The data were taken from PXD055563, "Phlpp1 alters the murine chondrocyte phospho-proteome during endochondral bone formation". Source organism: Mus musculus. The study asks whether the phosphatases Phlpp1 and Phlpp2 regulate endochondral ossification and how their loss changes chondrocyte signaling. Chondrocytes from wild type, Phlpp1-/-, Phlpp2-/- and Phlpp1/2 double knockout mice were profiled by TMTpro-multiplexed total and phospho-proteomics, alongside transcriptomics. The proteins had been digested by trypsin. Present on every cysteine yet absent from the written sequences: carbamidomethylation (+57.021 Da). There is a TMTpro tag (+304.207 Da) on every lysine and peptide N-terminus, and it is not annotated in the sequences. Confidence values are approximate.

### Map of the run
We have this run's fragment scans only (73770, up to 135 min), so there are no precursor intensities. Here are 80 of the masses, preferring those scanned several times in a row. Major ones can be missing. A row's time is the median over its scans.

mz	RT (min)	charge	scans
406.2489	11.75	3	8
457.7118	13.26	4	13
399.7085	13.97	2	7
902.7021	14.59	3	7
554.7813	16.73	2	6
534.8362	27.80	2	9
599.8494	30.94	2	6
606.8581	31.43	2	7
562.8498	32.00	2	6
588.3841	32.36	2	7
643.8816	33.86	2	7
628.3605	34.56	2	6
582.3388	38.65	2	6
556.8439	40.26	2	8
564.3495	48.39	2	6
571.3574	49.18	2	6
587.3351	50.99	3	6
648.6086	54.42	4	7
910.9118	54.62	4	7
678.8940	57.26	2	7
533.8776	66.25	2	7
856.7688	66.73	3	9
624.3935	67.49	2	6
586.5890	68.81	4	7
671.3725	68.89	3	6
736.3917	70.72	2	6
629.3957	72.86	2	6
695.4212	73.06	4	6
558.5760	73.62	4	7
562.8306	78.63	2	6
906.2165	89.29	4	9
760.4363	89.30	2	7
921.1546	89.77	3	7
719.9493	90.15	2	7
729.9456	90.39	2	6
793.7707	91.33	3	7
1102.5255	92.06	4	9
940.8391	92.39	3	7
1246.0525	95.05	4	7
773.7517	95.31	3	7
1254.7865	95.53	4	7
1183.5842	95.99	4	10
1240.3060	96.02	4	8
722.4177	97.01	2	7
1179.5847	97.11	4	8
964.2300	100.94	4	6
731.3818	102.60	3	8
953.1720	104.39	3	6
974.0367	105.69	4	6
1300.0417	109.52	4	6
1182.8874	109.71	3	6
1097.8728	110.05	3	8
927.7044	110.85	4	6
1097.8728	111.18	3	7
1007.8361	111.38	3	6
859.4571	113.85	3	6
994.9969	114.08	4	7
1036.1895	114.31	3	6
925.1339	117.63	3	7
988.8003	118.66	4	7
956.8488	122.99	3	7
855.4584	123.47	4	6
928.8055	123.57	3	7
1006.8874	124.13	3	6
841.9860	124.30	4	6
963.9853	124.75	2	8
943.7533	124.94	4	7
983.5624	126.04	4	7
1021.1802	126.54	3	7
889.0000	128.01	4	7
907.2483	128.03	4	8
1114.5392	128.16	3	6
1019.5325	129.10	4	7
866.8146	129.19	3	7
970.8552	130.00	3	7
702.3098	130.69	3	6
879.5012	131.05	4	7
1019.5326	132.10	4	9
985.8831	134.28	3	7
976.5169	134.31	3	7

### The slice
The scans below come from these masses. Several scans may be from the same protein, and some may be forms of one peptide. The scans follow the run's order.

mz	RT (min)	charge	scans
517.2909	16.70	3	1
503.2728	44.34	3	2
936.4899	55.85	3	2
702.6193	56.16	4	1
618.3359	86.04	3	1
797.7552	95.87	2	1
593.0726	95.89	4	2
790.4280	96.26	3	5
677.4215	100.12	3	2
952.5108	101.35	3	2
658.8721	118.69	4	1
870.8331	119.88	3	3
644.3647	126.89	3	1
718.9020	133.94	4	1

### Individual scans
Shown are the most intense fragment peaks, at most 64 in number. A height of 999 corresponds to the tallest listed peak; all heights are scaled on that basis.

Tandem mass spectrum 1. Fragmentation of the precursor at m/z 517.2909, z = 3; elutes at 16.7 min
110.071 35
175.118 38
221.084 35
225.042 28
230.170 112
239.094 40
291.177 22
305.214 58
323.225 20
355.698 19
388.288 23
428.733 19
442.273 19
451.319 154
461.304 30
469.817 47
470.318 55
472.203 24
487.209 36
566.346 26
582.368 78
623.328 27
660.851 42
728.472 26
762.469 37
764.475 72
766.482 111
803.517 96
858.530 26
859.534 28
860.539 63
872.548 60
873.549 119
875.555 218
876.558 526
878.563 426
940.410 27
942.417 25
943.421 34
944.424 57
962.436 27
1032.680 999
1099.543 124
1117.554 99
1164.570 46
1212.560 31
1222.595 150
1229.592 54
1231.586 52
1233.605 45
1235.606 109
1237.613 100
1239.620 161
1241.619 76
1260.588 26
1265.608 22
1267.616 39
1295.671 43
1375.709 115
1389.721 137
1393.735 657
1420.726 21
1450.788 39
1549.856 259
Top hit: HREEQDK 90%
From: Cyclin-dependent kinase 11B (Cdk11b, P24788)
What each peak is: 110.07 (H immonium); 291.18 (b2-NH3++); 305.21 (tag ion); 355.70 (b3-NH3++); 428.73 (b4++); 442.27 (b1); 451.32 (y1); 566.35 (y2); 1099.54 (b6); 1549.86 (p)

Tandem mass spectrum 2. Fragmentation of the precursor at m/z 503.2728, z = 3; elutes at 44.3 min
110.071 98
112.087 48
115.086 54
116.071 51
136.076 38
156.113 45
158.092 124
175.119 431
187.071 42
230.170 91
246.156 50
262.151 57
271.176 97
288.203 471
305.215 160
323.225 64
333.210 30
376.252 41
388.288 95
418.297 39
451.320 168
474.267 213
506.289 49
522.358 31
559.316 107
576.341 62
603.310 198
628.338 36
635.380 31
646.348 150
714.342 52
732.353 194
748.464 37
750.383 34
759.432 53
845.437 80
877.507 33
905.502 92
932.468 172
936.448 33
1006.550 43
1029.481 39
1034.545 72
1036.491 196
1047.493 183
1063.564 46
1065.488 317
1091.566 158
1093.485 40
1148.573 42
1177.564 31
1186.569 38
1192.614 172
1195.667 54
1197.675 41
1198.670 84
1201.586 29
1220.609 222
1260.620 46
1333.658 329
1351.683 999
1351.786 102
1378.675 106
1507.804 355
Top hit: RDSLEEGELR 99%
From: Cyclin-dependent kinase 11B (Cdk11b, P24788)
What each peak is: 112.09 (R-NH3 immonium); 158.09 (y1-NH3); 175.12 (y1); 187.07 (internal EG); 271.18 (y2-NH3); 288.20 (y2); 305.22 (tag ion); 474.27 (y4); 559.32 (b2-NH3); 576.34 (b2); 603.31 (y5); 635.38 (a3); 646.35 (b3-NH3); 714.34 (y6-H2O); 732.35 (y6); 759.43 (b4-NH3); 845.44 (y7); 877.51 (a5); 905.50 (b5); 932.47 (y8); 1006.55 (a6); 1029.48 (y9-H2O); 1034.55 (b6); 1047.49 (y9); 1063.56 (a7); 1091.57 (b7); 1192.61 (a8); 1220.61 (b8); 1507.80 (p)

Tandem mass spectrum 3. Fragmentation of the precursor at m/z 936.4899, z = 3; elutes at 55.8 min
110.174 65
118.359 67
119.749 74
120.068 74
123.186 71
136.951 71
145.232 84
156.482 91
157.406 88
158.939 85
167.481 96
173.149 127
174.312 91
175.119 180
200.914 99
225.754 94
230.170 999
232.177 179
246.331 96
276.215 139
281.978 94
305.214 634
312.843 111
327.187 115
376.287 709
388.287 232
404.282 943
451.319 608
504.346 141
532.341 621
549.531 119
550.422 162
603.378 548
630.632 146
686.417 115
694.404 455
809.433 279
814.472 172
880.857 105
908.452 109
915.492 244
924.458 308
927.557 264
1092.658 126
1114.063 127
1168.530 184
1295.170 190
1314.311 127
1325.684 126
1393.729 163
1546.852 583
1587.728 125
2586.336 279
Top hit: VQAM(ox)QISEKEDDDNEK 99%
From: Protein CDV3 (Cdv3, Q4VAA2)
What each peak is: 305.21 (tag ion); 376.29 (a1); 404.28 (b1); 451.32 (y1); 504.35 (a2); 532.34 (b2); 603.38 (b3); 686.42 (b4-CH4SO); 694.40 (y3); 809.43 (y4); 814.47 (b5-CH4SO); 924.46 (y5); 927.56 (b6-CH4SO); 1168.53 (y7)

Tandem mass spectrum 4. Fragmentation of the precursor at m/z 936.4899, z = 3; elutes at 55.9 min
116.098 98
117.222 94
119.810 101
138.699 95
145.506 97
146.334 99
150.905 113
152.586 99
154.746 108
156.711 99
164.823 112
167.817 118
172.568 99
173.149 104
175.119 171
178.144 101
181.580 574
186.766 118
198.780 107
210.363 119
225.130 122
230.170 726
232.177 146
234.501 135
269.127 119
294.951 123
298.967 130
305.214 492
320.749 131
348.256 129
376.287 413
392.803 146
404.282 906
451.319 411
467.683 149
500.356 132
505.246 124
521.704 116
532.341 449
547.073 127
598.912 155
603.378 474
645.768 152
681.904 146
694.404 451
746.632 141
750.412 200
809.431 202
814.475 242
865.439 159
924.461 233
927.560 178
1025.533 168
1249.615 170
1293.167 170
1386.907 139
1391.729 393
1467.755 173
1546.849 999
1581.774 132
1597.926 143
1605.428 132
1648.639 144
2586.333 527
The same precursor as scan 3 and at about the same time. The peaks in common include scan 3's b1, b2, b3, y1, y3, y4 and y5.
Top hit: VQAM(ox)QISEKEDDDNEK 99%
From: Protein CDV3 (Cdv3, Q4VAA2)
What each peak is: 305.21 (tag ion); 376.29 (a1); 404.28 (b1); 451.32 (y1); 532.34 (b2); 603.38 (b3); 694.40 (y3); 750.41 (b4); 809.43 (y4); 814.48 (b5-CH4SO); 865.44 (y9++); 924.46 (y5); 927.56 (b6-CH4SO)

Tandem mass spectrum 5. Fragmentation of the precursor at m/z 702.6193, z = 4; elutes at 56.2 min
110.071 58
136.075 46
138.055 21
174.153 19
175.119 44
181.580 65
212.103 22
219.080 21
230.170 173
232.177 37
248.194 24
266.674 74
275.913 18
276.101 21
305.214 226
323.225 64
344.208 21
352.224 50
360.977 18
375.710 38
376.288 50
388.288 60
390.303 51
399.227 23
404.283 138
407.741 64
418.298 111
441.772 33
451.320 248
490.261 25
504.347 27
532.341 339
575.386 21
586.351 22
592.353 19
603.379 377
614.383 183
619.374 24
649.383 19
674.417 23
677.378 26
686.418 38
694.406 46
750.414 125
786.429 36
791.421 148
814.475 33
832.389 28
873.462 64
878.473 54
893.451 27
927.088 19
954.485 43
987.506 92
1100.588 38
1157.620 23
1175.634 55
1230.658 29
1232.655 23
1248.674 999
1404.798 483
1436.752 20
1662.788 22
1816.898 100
Same neutral mass as scan 3, in a different charge state and at about the same time. The peaks in common include that scan's b1, b2, b3, y1 and y3.
Top hit: VQAM(ox)QISEKEDDDNEK 99%
From: Protein CDV3 (Cdv3, Q4VAA2)
What each peak is: 305.21 (tag ion); 376.29 (a1); 404.28 (b1); 451.32 (y1); 504.35 (a2); 532.34 (b2); 575.39 (a3); 586.35 (b3-NH3); 603.38 (b3); 649.38 (internal SEK); 677.38 (y3-NH3); 686.42 (b4-CH4SO); 694.41 (y3); 750.41 (b4); 791.42 (y4-H2O); 814.48 (b5-CH4SO); 878.47 (b5); 1816.90 (y10)
Probable co-eluting peptide: LNSGDYK, 2+, precursor 702.90. Ions: 614.38 (y2); 619.37 (b3); 786.43 (y4); 873.46 (y5); 954.49 (b6); 987.51 (y6)

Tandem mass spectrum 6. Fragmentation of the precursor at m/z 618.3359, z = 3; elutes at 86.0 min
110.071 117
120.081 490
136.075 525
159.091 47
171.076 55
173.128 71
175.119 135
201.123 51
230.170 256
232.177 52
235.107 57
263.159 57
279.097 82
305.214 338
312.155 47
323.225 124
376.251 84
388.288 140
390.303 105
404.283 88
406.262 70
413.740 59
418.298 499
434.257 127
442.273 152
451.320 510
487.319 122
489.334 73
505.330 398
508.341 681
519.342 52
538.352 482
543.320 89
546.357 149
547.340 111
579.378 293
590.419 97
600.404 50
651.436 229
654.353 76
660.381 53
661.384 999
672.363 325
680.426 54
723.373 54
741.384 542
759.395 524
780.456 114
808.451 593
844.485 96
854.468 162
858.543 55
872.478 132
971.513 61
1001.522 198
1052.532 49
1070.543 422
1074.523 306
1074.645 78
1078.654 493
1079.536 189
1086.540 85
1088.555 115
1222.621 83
Top hit: LQDFYDSTAGK 99%
From: 5'-deoxynucleotidase HDDC2 (Hddc2, Q3SXD3)
What each peak is: 120.08 (F immonium); 136.08 (Y immonium); 305.21 (tag ion); 390.30 (a1); 418.30 (b1); 451.32 (y1); 508.34 (y2); 546.36 (b2); 579.38 (y3); 661.38 (b3); 680.43 (y4); 780.46 (a4); 808.45 (b4); 971.51 (b5); 1086.54 (b6)
Probable co-eluting peptide: HTESLESLLSK, 3+, precursor 618.03. Ions: 538.35 (y2); 543.32 (b2); 651.44 (y3); 672.36 (b3); 759.40 (b4); 872.48 (b5); 1001.52 (b6); 1088.56 (b7)

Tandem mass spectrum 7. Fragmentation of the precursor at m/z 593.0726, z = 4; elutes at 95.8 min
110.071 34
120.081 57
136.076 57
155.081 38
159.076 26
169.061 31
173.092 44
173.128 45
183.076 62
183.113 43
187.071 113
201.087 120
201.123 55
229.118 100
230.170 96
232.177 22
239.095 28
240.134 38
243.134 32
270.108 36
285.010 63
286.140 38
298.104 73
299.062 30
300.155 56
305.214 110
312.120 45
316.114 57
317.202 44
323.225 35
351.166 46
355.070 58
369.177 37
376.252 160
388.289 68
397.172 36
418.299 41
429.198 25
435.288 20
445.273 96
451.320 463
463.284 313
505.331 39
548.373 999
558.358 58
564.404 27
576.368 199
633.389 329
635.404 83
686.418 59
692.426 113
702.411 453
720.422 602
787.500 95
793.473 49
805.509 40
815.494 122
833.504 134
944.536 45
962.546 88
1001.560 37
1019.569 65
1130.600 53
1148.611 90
Top hit: ASLGSLEGEVEAEASSPK 99%
From: AHNAK nucleoprotein (Ahnak, E9Q616)
What each peak is: 159.08 (internal AS); 169.06 (internal EG-H2O); 173.09 (internal EA-CO); 173.13 (internal SL-CO); 183.08 (internal EA-H2O); 183.11 (internal SL-H2O); 187.07 (internal EG); 201.09 (internal EA); 201.12 (internal SL); 229.12 (internal EV); 243.13 (internal LE); 286.14 (internal GEV); 298.10 (internal EGE-H2O); 300.16 (internal LEG); 305.21 (tag ion); 316.11 (internal EGE); 376.25 (b1); 429.20 (internal LEGE); 435.29 (a2); 445.27 (b2-H2O); 451.32 (y1); 463.28 (b2); 548.37 (y2); 558.36 (b3-H2O); 576.37 (b3); 633.39 (b4); 635.40 (y3); 692.43 (a5); 702.41 (b5-H2O); 720.42 (b5); 793.47 (y5); 805.51 (a6); 815.49 (b6-H2O); 833.50 (b6); 944.54 (b7-H2O); 962.55 (b7); 1001.56 (b8-H2O); 1019.57 (b8); 1130.60 (b9-H2O); 1148.61 (b9)

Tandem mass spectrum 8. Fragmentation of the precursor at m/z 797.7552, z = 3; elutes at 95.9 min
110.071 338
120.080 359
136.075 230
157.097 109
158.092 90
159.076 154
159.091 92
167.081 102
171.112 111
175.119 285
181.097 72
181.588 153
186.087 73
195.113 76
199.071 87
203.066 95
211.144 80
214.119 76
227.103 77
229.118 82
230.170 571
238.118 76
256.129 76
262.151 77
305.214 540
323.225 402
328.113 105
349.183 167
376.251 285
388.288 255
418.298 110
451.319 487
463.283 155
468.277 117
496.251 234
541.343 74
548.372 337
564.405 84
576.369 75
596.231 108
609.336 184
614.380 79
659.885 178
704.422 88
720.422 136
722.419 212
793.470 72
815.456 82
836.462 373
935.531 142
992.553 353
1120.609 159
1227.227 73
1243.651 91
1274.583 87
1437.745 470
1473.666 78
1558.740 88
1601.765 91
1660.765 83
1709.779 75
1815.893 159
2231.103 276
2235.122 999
Relative to scan 7, this peptide measures about 21.98 Da heavier. Shared peaks include scan 7's b1, b2, b3, b5, y1, y2 and y5.
Top hit: ASLGSLEGEVEAEASSPK + a sodium ion in place of a proton (+21.982 Da) (site open) 90%
From: AHNAK nucleoprotein (Ahnak, E9Q616)
What each peak is: 305.21 (tag ion); 376.25 (b1); 451.32 (y1); 463.28 (b2); 548.37 (y2); 576.37 (b3); 704.42 (y4-H2O); 720.42 (b5); 793.47 (y5); 1243.65 (y9); 1558.74 (y12); 1815.89 (y15)

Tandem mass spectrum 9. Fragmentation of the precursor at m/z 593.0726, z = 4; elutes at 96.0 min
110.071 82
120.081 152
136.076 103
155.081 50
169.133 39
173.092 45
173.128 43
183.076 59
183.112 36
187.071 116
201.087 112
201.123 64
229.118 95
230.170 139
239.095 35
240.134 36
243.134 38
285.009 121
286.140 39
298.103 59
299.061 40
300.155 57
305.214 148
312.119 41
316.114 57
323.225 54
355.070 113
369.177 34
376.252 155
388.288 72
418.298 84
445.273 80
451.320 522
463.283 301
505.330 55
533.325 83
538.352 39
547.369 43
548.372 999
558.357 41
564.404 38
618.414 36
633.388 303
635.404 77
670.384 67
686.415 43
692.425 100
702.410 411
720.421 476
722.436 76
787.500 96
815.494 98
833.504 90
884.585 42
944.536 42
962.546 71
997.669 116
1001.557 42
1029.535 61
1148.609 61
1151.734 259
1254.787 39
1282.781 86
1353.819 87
The same precursor as scan 7 and at about the same time. The peaks in common include scan 7's b4, b5, b6, b7, b9, y1, y2 and y3.
Top hit: ASLGSLEGEVEAEASSPK 99%
From: AHNAK nucleoprotein (Ahnak, E9Q616)
What each peak is: 173.09 (internal EA-CO); 173.13 (internal SL-CO); 183.08 (internal EA-H2O); 183.11 (internal SL-H2O); 187.07 (internal EG); 201.09 (internal EA); 201.12 (internal SL); 229.12 (internal EV); 243.13 (internal LE); 286.14 (internal GEV); 298.10 (internal EGE-H2O); 300.16 (internal LEG); 305.21 (tag ion); 316.11 (internal EGE); 376.25 (b1); 445.27 (b2-H2O); 451.32 (y1); 463.28 (b2); 548.37 (y2); 558.36 (b3-H2O); 633.39 (b4); 635.40 (y3); 692.43 (a5); 702.41 (b5-H2O); 720.42 (b5); 722.44 (y4); 815.49 (b6-H2O); 833.50 (b6); 944.54 (b7-H2O); 962.55 (b7); 1001.56 (b8-H2O); 1148.61 (b9)

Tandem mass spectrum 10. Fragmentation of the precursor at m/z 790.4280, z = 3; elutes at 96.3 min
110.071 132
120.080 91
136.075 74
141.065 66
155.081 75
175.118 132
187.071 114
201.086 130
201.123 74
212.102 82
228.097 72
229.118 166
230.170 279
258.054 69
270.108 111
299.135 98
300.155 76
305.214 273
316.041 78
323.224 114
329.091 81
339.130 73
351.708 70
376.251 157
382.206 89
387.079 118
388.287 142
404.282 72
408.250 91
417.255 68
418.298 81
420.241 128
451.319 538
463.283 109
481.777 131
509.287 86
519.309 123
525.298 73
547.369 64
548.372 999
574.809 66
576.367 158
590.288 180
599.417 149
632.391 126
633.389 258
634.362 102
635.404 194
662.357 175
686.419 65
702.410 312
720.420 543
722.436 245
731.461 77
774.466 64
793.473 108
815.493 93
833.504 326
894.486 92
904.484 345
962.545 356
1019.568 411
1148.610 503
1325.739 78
Same neutral mass as scan 7, in a different charge state and at about the same time. The peaks in common include scan 7's b6, b7, b8, b9, y1, y2, y3 and y5.
Top hit: ASLGSLEGEVEAEASSPK 99%
From: AHNAK nucleoprotein (Ahnak, E9Q616)
What each peak is: 187.07 (internal EG); 201.09 (internal EA); 201.12 (internal SL); 229.12 (internal EV); 300.16 (internal LEG); 305.21 (tag ion); 376.25 (b1); 451.32 (y1); 463.28 (b2); 548.37 (y2); 576.37 (b3); 633.39 (b4); 635.40 (y3); 702.41 (b5-H2O); 720.42 (b5); 722.44 (y4); 793.47 (y5); 815.49 (b6-H2O); 833.50 (b6); 962.55 (b7); 1019.57 (b8); 1148.61 (b9)

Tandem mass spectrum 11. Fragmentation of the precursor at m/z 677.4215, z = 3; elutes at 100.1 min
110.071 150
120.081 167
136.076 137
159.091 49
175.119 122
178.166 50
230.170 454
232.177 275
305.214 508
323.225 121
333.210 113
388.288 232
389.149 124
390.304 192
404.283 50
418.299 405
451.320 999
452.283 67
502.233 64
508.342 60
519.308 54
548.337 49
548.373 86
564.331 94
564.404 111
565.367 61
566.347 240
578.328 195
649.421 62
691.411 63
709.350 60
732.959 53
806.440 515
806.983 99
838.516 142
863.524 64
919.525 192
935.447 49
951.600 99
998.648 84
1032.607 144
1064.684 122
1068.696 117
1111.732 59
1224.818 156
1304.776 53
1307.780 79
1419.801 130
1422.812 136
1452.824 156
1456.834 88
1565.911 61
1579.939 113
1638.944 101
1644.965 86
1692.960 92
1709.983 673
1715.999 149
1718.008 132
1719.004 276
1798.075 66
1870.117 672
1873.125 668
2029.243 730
Top hit: ICLDILKDK 99%
From: Ubiquitin-conjugating enzyme E2 C (Ube2c, Q9D1C1) (or a close relative)
What each peak is: 305.21 (tag ion); 389.15 (internal CLD); 390.30 (a1); 418.30 (b1); 451.32 (y1); 502.23 (internal CLDI); 548.34 (y2-H2O); 566.35 (y2); 578.33 (b2); 691.41 (b3); 732.96 (b7++); 806.44 (b4); 806.98 (y8++); 919.53 (b5); 998.65 (y3); 1032.61 (b6); 1111.73 (y4); 1224.82 (y5); 1579.94 (b8)

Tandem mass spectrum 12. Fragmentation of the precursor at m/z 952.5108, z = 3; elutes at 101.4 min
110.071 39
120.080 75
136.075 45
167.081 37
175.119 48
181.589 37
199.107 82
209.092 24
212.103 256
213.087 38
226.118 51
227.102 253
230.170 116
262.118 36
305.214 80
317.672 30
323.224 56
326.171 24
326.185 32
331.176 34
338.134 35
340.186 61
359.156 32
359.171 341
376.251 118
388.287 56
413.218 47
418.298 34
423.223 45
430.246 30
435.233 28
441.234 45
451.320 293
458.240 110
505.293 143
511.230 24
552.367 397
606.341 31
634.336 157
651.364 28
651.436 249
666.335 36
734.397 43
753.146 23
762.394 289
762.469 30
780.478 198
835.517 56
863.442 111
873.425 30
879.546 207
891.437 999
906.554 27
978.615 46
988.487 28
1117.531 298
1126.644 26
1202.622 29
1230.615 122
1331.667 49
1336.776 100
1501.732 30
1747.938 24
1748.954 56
Top hit: AEEQEPELTSTPNFVVEVTK 99%
From: a variant or close relative of Complement component 1 Q subcomponent-binding protein, mitochondrial (C1qbp, O35658)
What each peak is: 120.08 (F immonium); 199.11 (internal TP); 209.09 (internal EP-H2O); 212.10 (internal PN); 227.10 (internal EP); 262.12 (internal NF); 305.21 (tag ion); 340.19 (internal PEL); 359.17 (internal PNF); 376.25 (b1); 441.23 (internal PELT); 451.32 (y1); 458.24 (internal PNFV); 505.29 (b2); 552.37 (y2); 606.34 (a3); 634.34 (b3); 651.44 (y3); 734.40 (a4); 762.39 (b4); 762.47 (y4-H2O); 780.48 (y4); 863.44 (a5); 873.43 (b5-H2O); 879.55 (y5); 891.44 (b5); 978.62 (y6); 988.49 (b6); 1117.53 (b7); 1202.62 (a8); 1230.62 (b8); 1331.67 (b9); 1336.78 (y9); 1501.73 (b11-H2O)

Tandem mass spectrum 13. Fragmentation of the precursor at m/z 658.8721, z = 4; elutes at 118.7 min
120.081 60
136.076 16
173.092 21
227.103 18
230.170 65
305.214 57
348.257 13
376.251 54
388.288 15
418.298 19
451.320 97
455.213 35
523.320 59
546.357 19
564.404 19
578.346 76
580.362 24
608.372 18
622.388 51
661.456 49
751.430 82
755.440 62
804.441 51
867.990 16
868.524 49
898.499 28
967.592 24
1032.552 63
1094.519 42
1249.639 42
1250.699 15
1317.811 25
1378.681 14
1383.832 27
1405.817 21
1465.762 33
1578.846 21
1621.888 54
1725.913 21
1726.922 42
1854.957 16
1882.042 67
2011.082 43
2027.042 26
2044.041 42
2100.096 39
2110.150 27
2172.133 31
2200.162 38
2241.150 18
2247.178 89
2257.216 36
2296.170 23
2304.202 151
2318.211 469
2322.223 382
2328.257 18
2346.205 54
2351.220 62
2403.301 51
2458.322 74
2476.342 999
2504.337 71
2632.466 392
Top hit: AFVEFLTDEIKEEK and a sodium ion in place of a proton (+21.982 Da), position not fixed by the fragments 90%
From: Complement component 1 Q subcomponent-binding protein, mitochondrial (C1qbp, O35658)
What each peak is: 120.08 (F immonium); 305.21 (tag ion); 348.26 (a1); 376.25 (b1); 451.32 (y1); 523.32 (b2); 580.36 (y2); 622.39 (b3); 751.43 (b4); 867.99 (y9++); 898.50 (b5); 1249.64 (b8); 1378.68 (b9); 1383.83 (y6); 1621.89 (y8); 1882.04 (y10); 2011.08 (y11); 2110.15 (y12); 2257.22 (y13); 2632.47 (p)

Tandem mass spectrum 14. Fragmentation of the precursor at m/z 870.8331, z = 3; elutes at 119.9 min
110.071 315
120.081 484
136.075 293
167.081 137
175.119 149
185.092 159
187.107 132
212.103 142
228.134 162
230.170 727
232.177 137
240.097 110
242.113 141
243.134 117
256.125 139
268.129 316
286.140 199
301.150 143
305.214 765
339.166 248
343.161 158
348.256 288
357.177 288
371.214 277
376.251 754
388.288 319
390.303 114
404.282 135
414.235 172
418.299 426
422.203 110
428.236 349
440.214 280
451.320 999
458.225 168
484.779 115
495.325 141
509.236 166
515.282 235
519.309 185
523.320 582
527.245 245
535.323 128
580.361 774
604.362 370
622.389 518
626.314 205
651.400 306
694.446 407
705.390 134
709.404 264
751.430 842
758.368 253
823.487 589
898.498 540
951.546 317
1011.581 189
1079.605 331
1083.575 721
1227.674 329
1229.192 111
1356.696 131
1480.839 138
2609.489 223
Relative to scan 13, this peptide measures about 21.98 Da lighter. Recurring here: scan 13's b1, b2, b3, b4, b5, y1 and y2. Moved by the same mass: that scan's b9 to 1356.70.
Top hit: AFVEFLTDEIKEEK 99%
From: Complement component 1 Q subcomponent-binding protein, mitochondrial (C1qbp, O35658)
What each peak is: 120.08 (F immonium); 305.21 (tag ion); 348.26 (a1); 376.25 (b1); 451.32 (y1); 495.33 (a2); 523.32 (b2); 580.36 (y2); 622.39 (b3); 709.40 (y3); 751.43 (b4); 898.50 (b5); 951.55 (b11++); 1011.58 (b6); 1356.70 (b9); 1480.84 (y7-H2O)

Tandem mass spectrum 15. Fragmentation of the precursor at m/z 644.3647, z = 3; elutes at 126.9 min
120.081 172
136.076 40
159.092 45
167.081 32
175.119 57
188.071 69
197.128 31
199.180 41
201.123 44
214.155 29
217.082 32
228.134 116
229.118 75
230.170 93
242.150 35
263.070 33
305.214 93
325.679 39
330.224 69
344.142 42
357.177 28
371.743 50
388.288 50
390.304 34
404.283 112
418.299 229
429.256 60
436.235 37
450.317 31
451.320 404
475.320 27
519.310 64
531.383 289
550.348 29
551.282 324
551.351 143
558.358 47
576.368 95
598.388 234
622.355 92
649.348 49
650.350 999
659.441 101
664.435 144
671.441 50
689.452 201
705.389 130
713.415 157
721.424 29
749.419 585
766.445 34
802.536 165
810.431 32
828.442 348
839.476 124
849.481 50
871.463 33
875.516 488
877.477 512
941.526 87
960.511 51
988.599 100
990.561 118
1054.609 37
Top hit: DMVVQLIDDFK 99%
From: SRSF protein kinase 2 (Srpk2, O54781)
What each peak is: 120.08 (F immonium); 201.12 (internal ID-CO); 214.16 (internal QL-CO); 228.13 (internal VQ); 229.12 (internal ID); 242.15 (internal QL); 305.21 (tag ion); 451.32 (y1); 551.28 (b2); 598.39 (y2); 622.36 (a3); 650.35 (b3); 713.42 (y3); 721.42 (a4); 749.42 (b4); 810.43 (y4-H2O); 828.44 (y4); 849.48 (a5); 877.48 (b5); 941.53 (y5); 990.56 (b6); 1054.61 (y6)

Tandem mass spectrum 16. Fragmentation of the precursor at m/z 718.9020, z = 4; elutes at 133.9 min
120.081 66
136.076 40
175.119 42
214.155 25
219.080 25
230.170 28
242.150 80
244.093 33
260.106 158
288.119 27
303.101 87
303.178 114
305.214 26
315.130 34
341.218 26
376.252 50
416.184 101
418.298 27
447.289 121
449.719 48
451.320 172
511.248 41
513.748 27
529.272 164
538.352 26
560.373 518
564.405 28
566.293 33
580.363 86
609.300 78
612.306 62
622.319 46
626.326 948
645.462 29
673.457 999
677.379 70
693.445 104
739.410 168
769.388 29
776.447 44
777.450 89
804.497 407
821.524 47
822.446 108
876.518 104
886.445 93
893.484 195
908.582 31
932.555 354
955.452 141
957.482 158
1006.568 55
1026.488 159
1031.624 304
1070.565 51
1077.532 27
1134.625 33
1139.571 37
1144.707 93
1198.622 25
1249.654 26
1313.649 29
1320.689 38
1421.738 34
Top hit: AALIMQVLQLTADQIAM(ox)LPPEQR selected as M+2 99%
From: Cleavage stimulation factor subunit 2 (Cstf2, Q8BIQ5) (or a close relative)
What each peak is: 175.12 (y1); 214.16 (internal LQ-CO); 219.08 (internal AM(ox)); 242.15 (internal LQ); 244.09 (internal DQ); 260.11 (internal MQ); 288.12 (internal TAD); 303.18 (y2); 305.21 (tag ion); 315.13 (internal ADQ); 341.22 (internal QVL); 376.25 (b1); 447.29 (b2); 529.27 (y4); 560.37 (b3); 609.30 (y5-NH3); 626.33 (y5); 645.46 (a4); 673.46 (b4); 739.41 (y6); 804.50 (b5); 822.45 (y7-CH4SO); 886.45 (y7); 893.48 (y8-CH4SO); 932.56 (b6); 957.48 (y8); 1006.57 (y9-CH4SO); 1031.62 (b7); 1070.57 (y9); 1134.63 (y10-CH4SO); 1144.71 (b8); 1198.62 (y10); 1249.65 (y11-CH4SO); 1313.65 (y11); 1320.69 (y12-CH4SO); 1421.74 (y13-CH4SO)

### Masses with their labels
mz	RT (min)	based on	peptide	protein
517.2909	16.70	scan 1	HREEQDK	Cdk11b
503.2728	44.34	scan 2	RDSLEEGELR	Cdk11b
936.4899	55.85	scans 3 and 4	VQAM(ox)QISEKEDDDNEK	Cdv3
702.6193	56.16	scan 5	VQAM(ox)QISEKEDDDNEK	Cdv3
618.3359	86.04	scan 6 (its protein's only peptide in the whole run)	LQDFYDSTAGK	Hddc2 (rests on one peptide)
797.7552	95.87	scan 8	ASLGSLEGEVEAEASSPK plus a sodium ion in place of a proton (+21.982 Da), site not determined	Ahnak
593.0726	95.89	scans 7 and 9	ASLGSLEGEVEAEASSPK	Ahnak
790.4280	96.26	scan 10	ASLGSLEGEVEAEASSPK	Ahnak
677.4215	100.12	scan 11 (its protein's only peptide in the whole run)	ICLDILKDK	Ube2c (or a close relative) (rests on one peptide)
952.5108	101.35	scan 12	AEEQEPELTSTPNFVVEVTK	a variant or close relative of C1qbp
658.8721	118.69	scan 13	AFVEFLTDEIKEEK with a sodium ion in place of a proton (+21.982 Da) (unlocalised)	C1qbp
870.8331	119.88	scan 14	AFVEFLTDEIKEEK	C1qbp
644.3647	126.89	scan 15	DMVVQLIDDFK	Srpk2
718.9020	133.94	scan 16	AALIMQVLQLTADQIAM(ox)LPPEQR selected as M+2	Cstf2 (or a close relative)

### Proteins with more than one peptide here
- Scans 1 and 2: 2 peptides of Cyclin-dependent kinase 11B (Cdk11b, P24788). These scans cover residues 45-54 and 137-143 of its 784 residues.
- Scans 12, 13 and 14: 2 peptides of Complement component 1 Q subcomponent-binding protein, mitochondrial (C1qbp, O35658) or of its close relatives.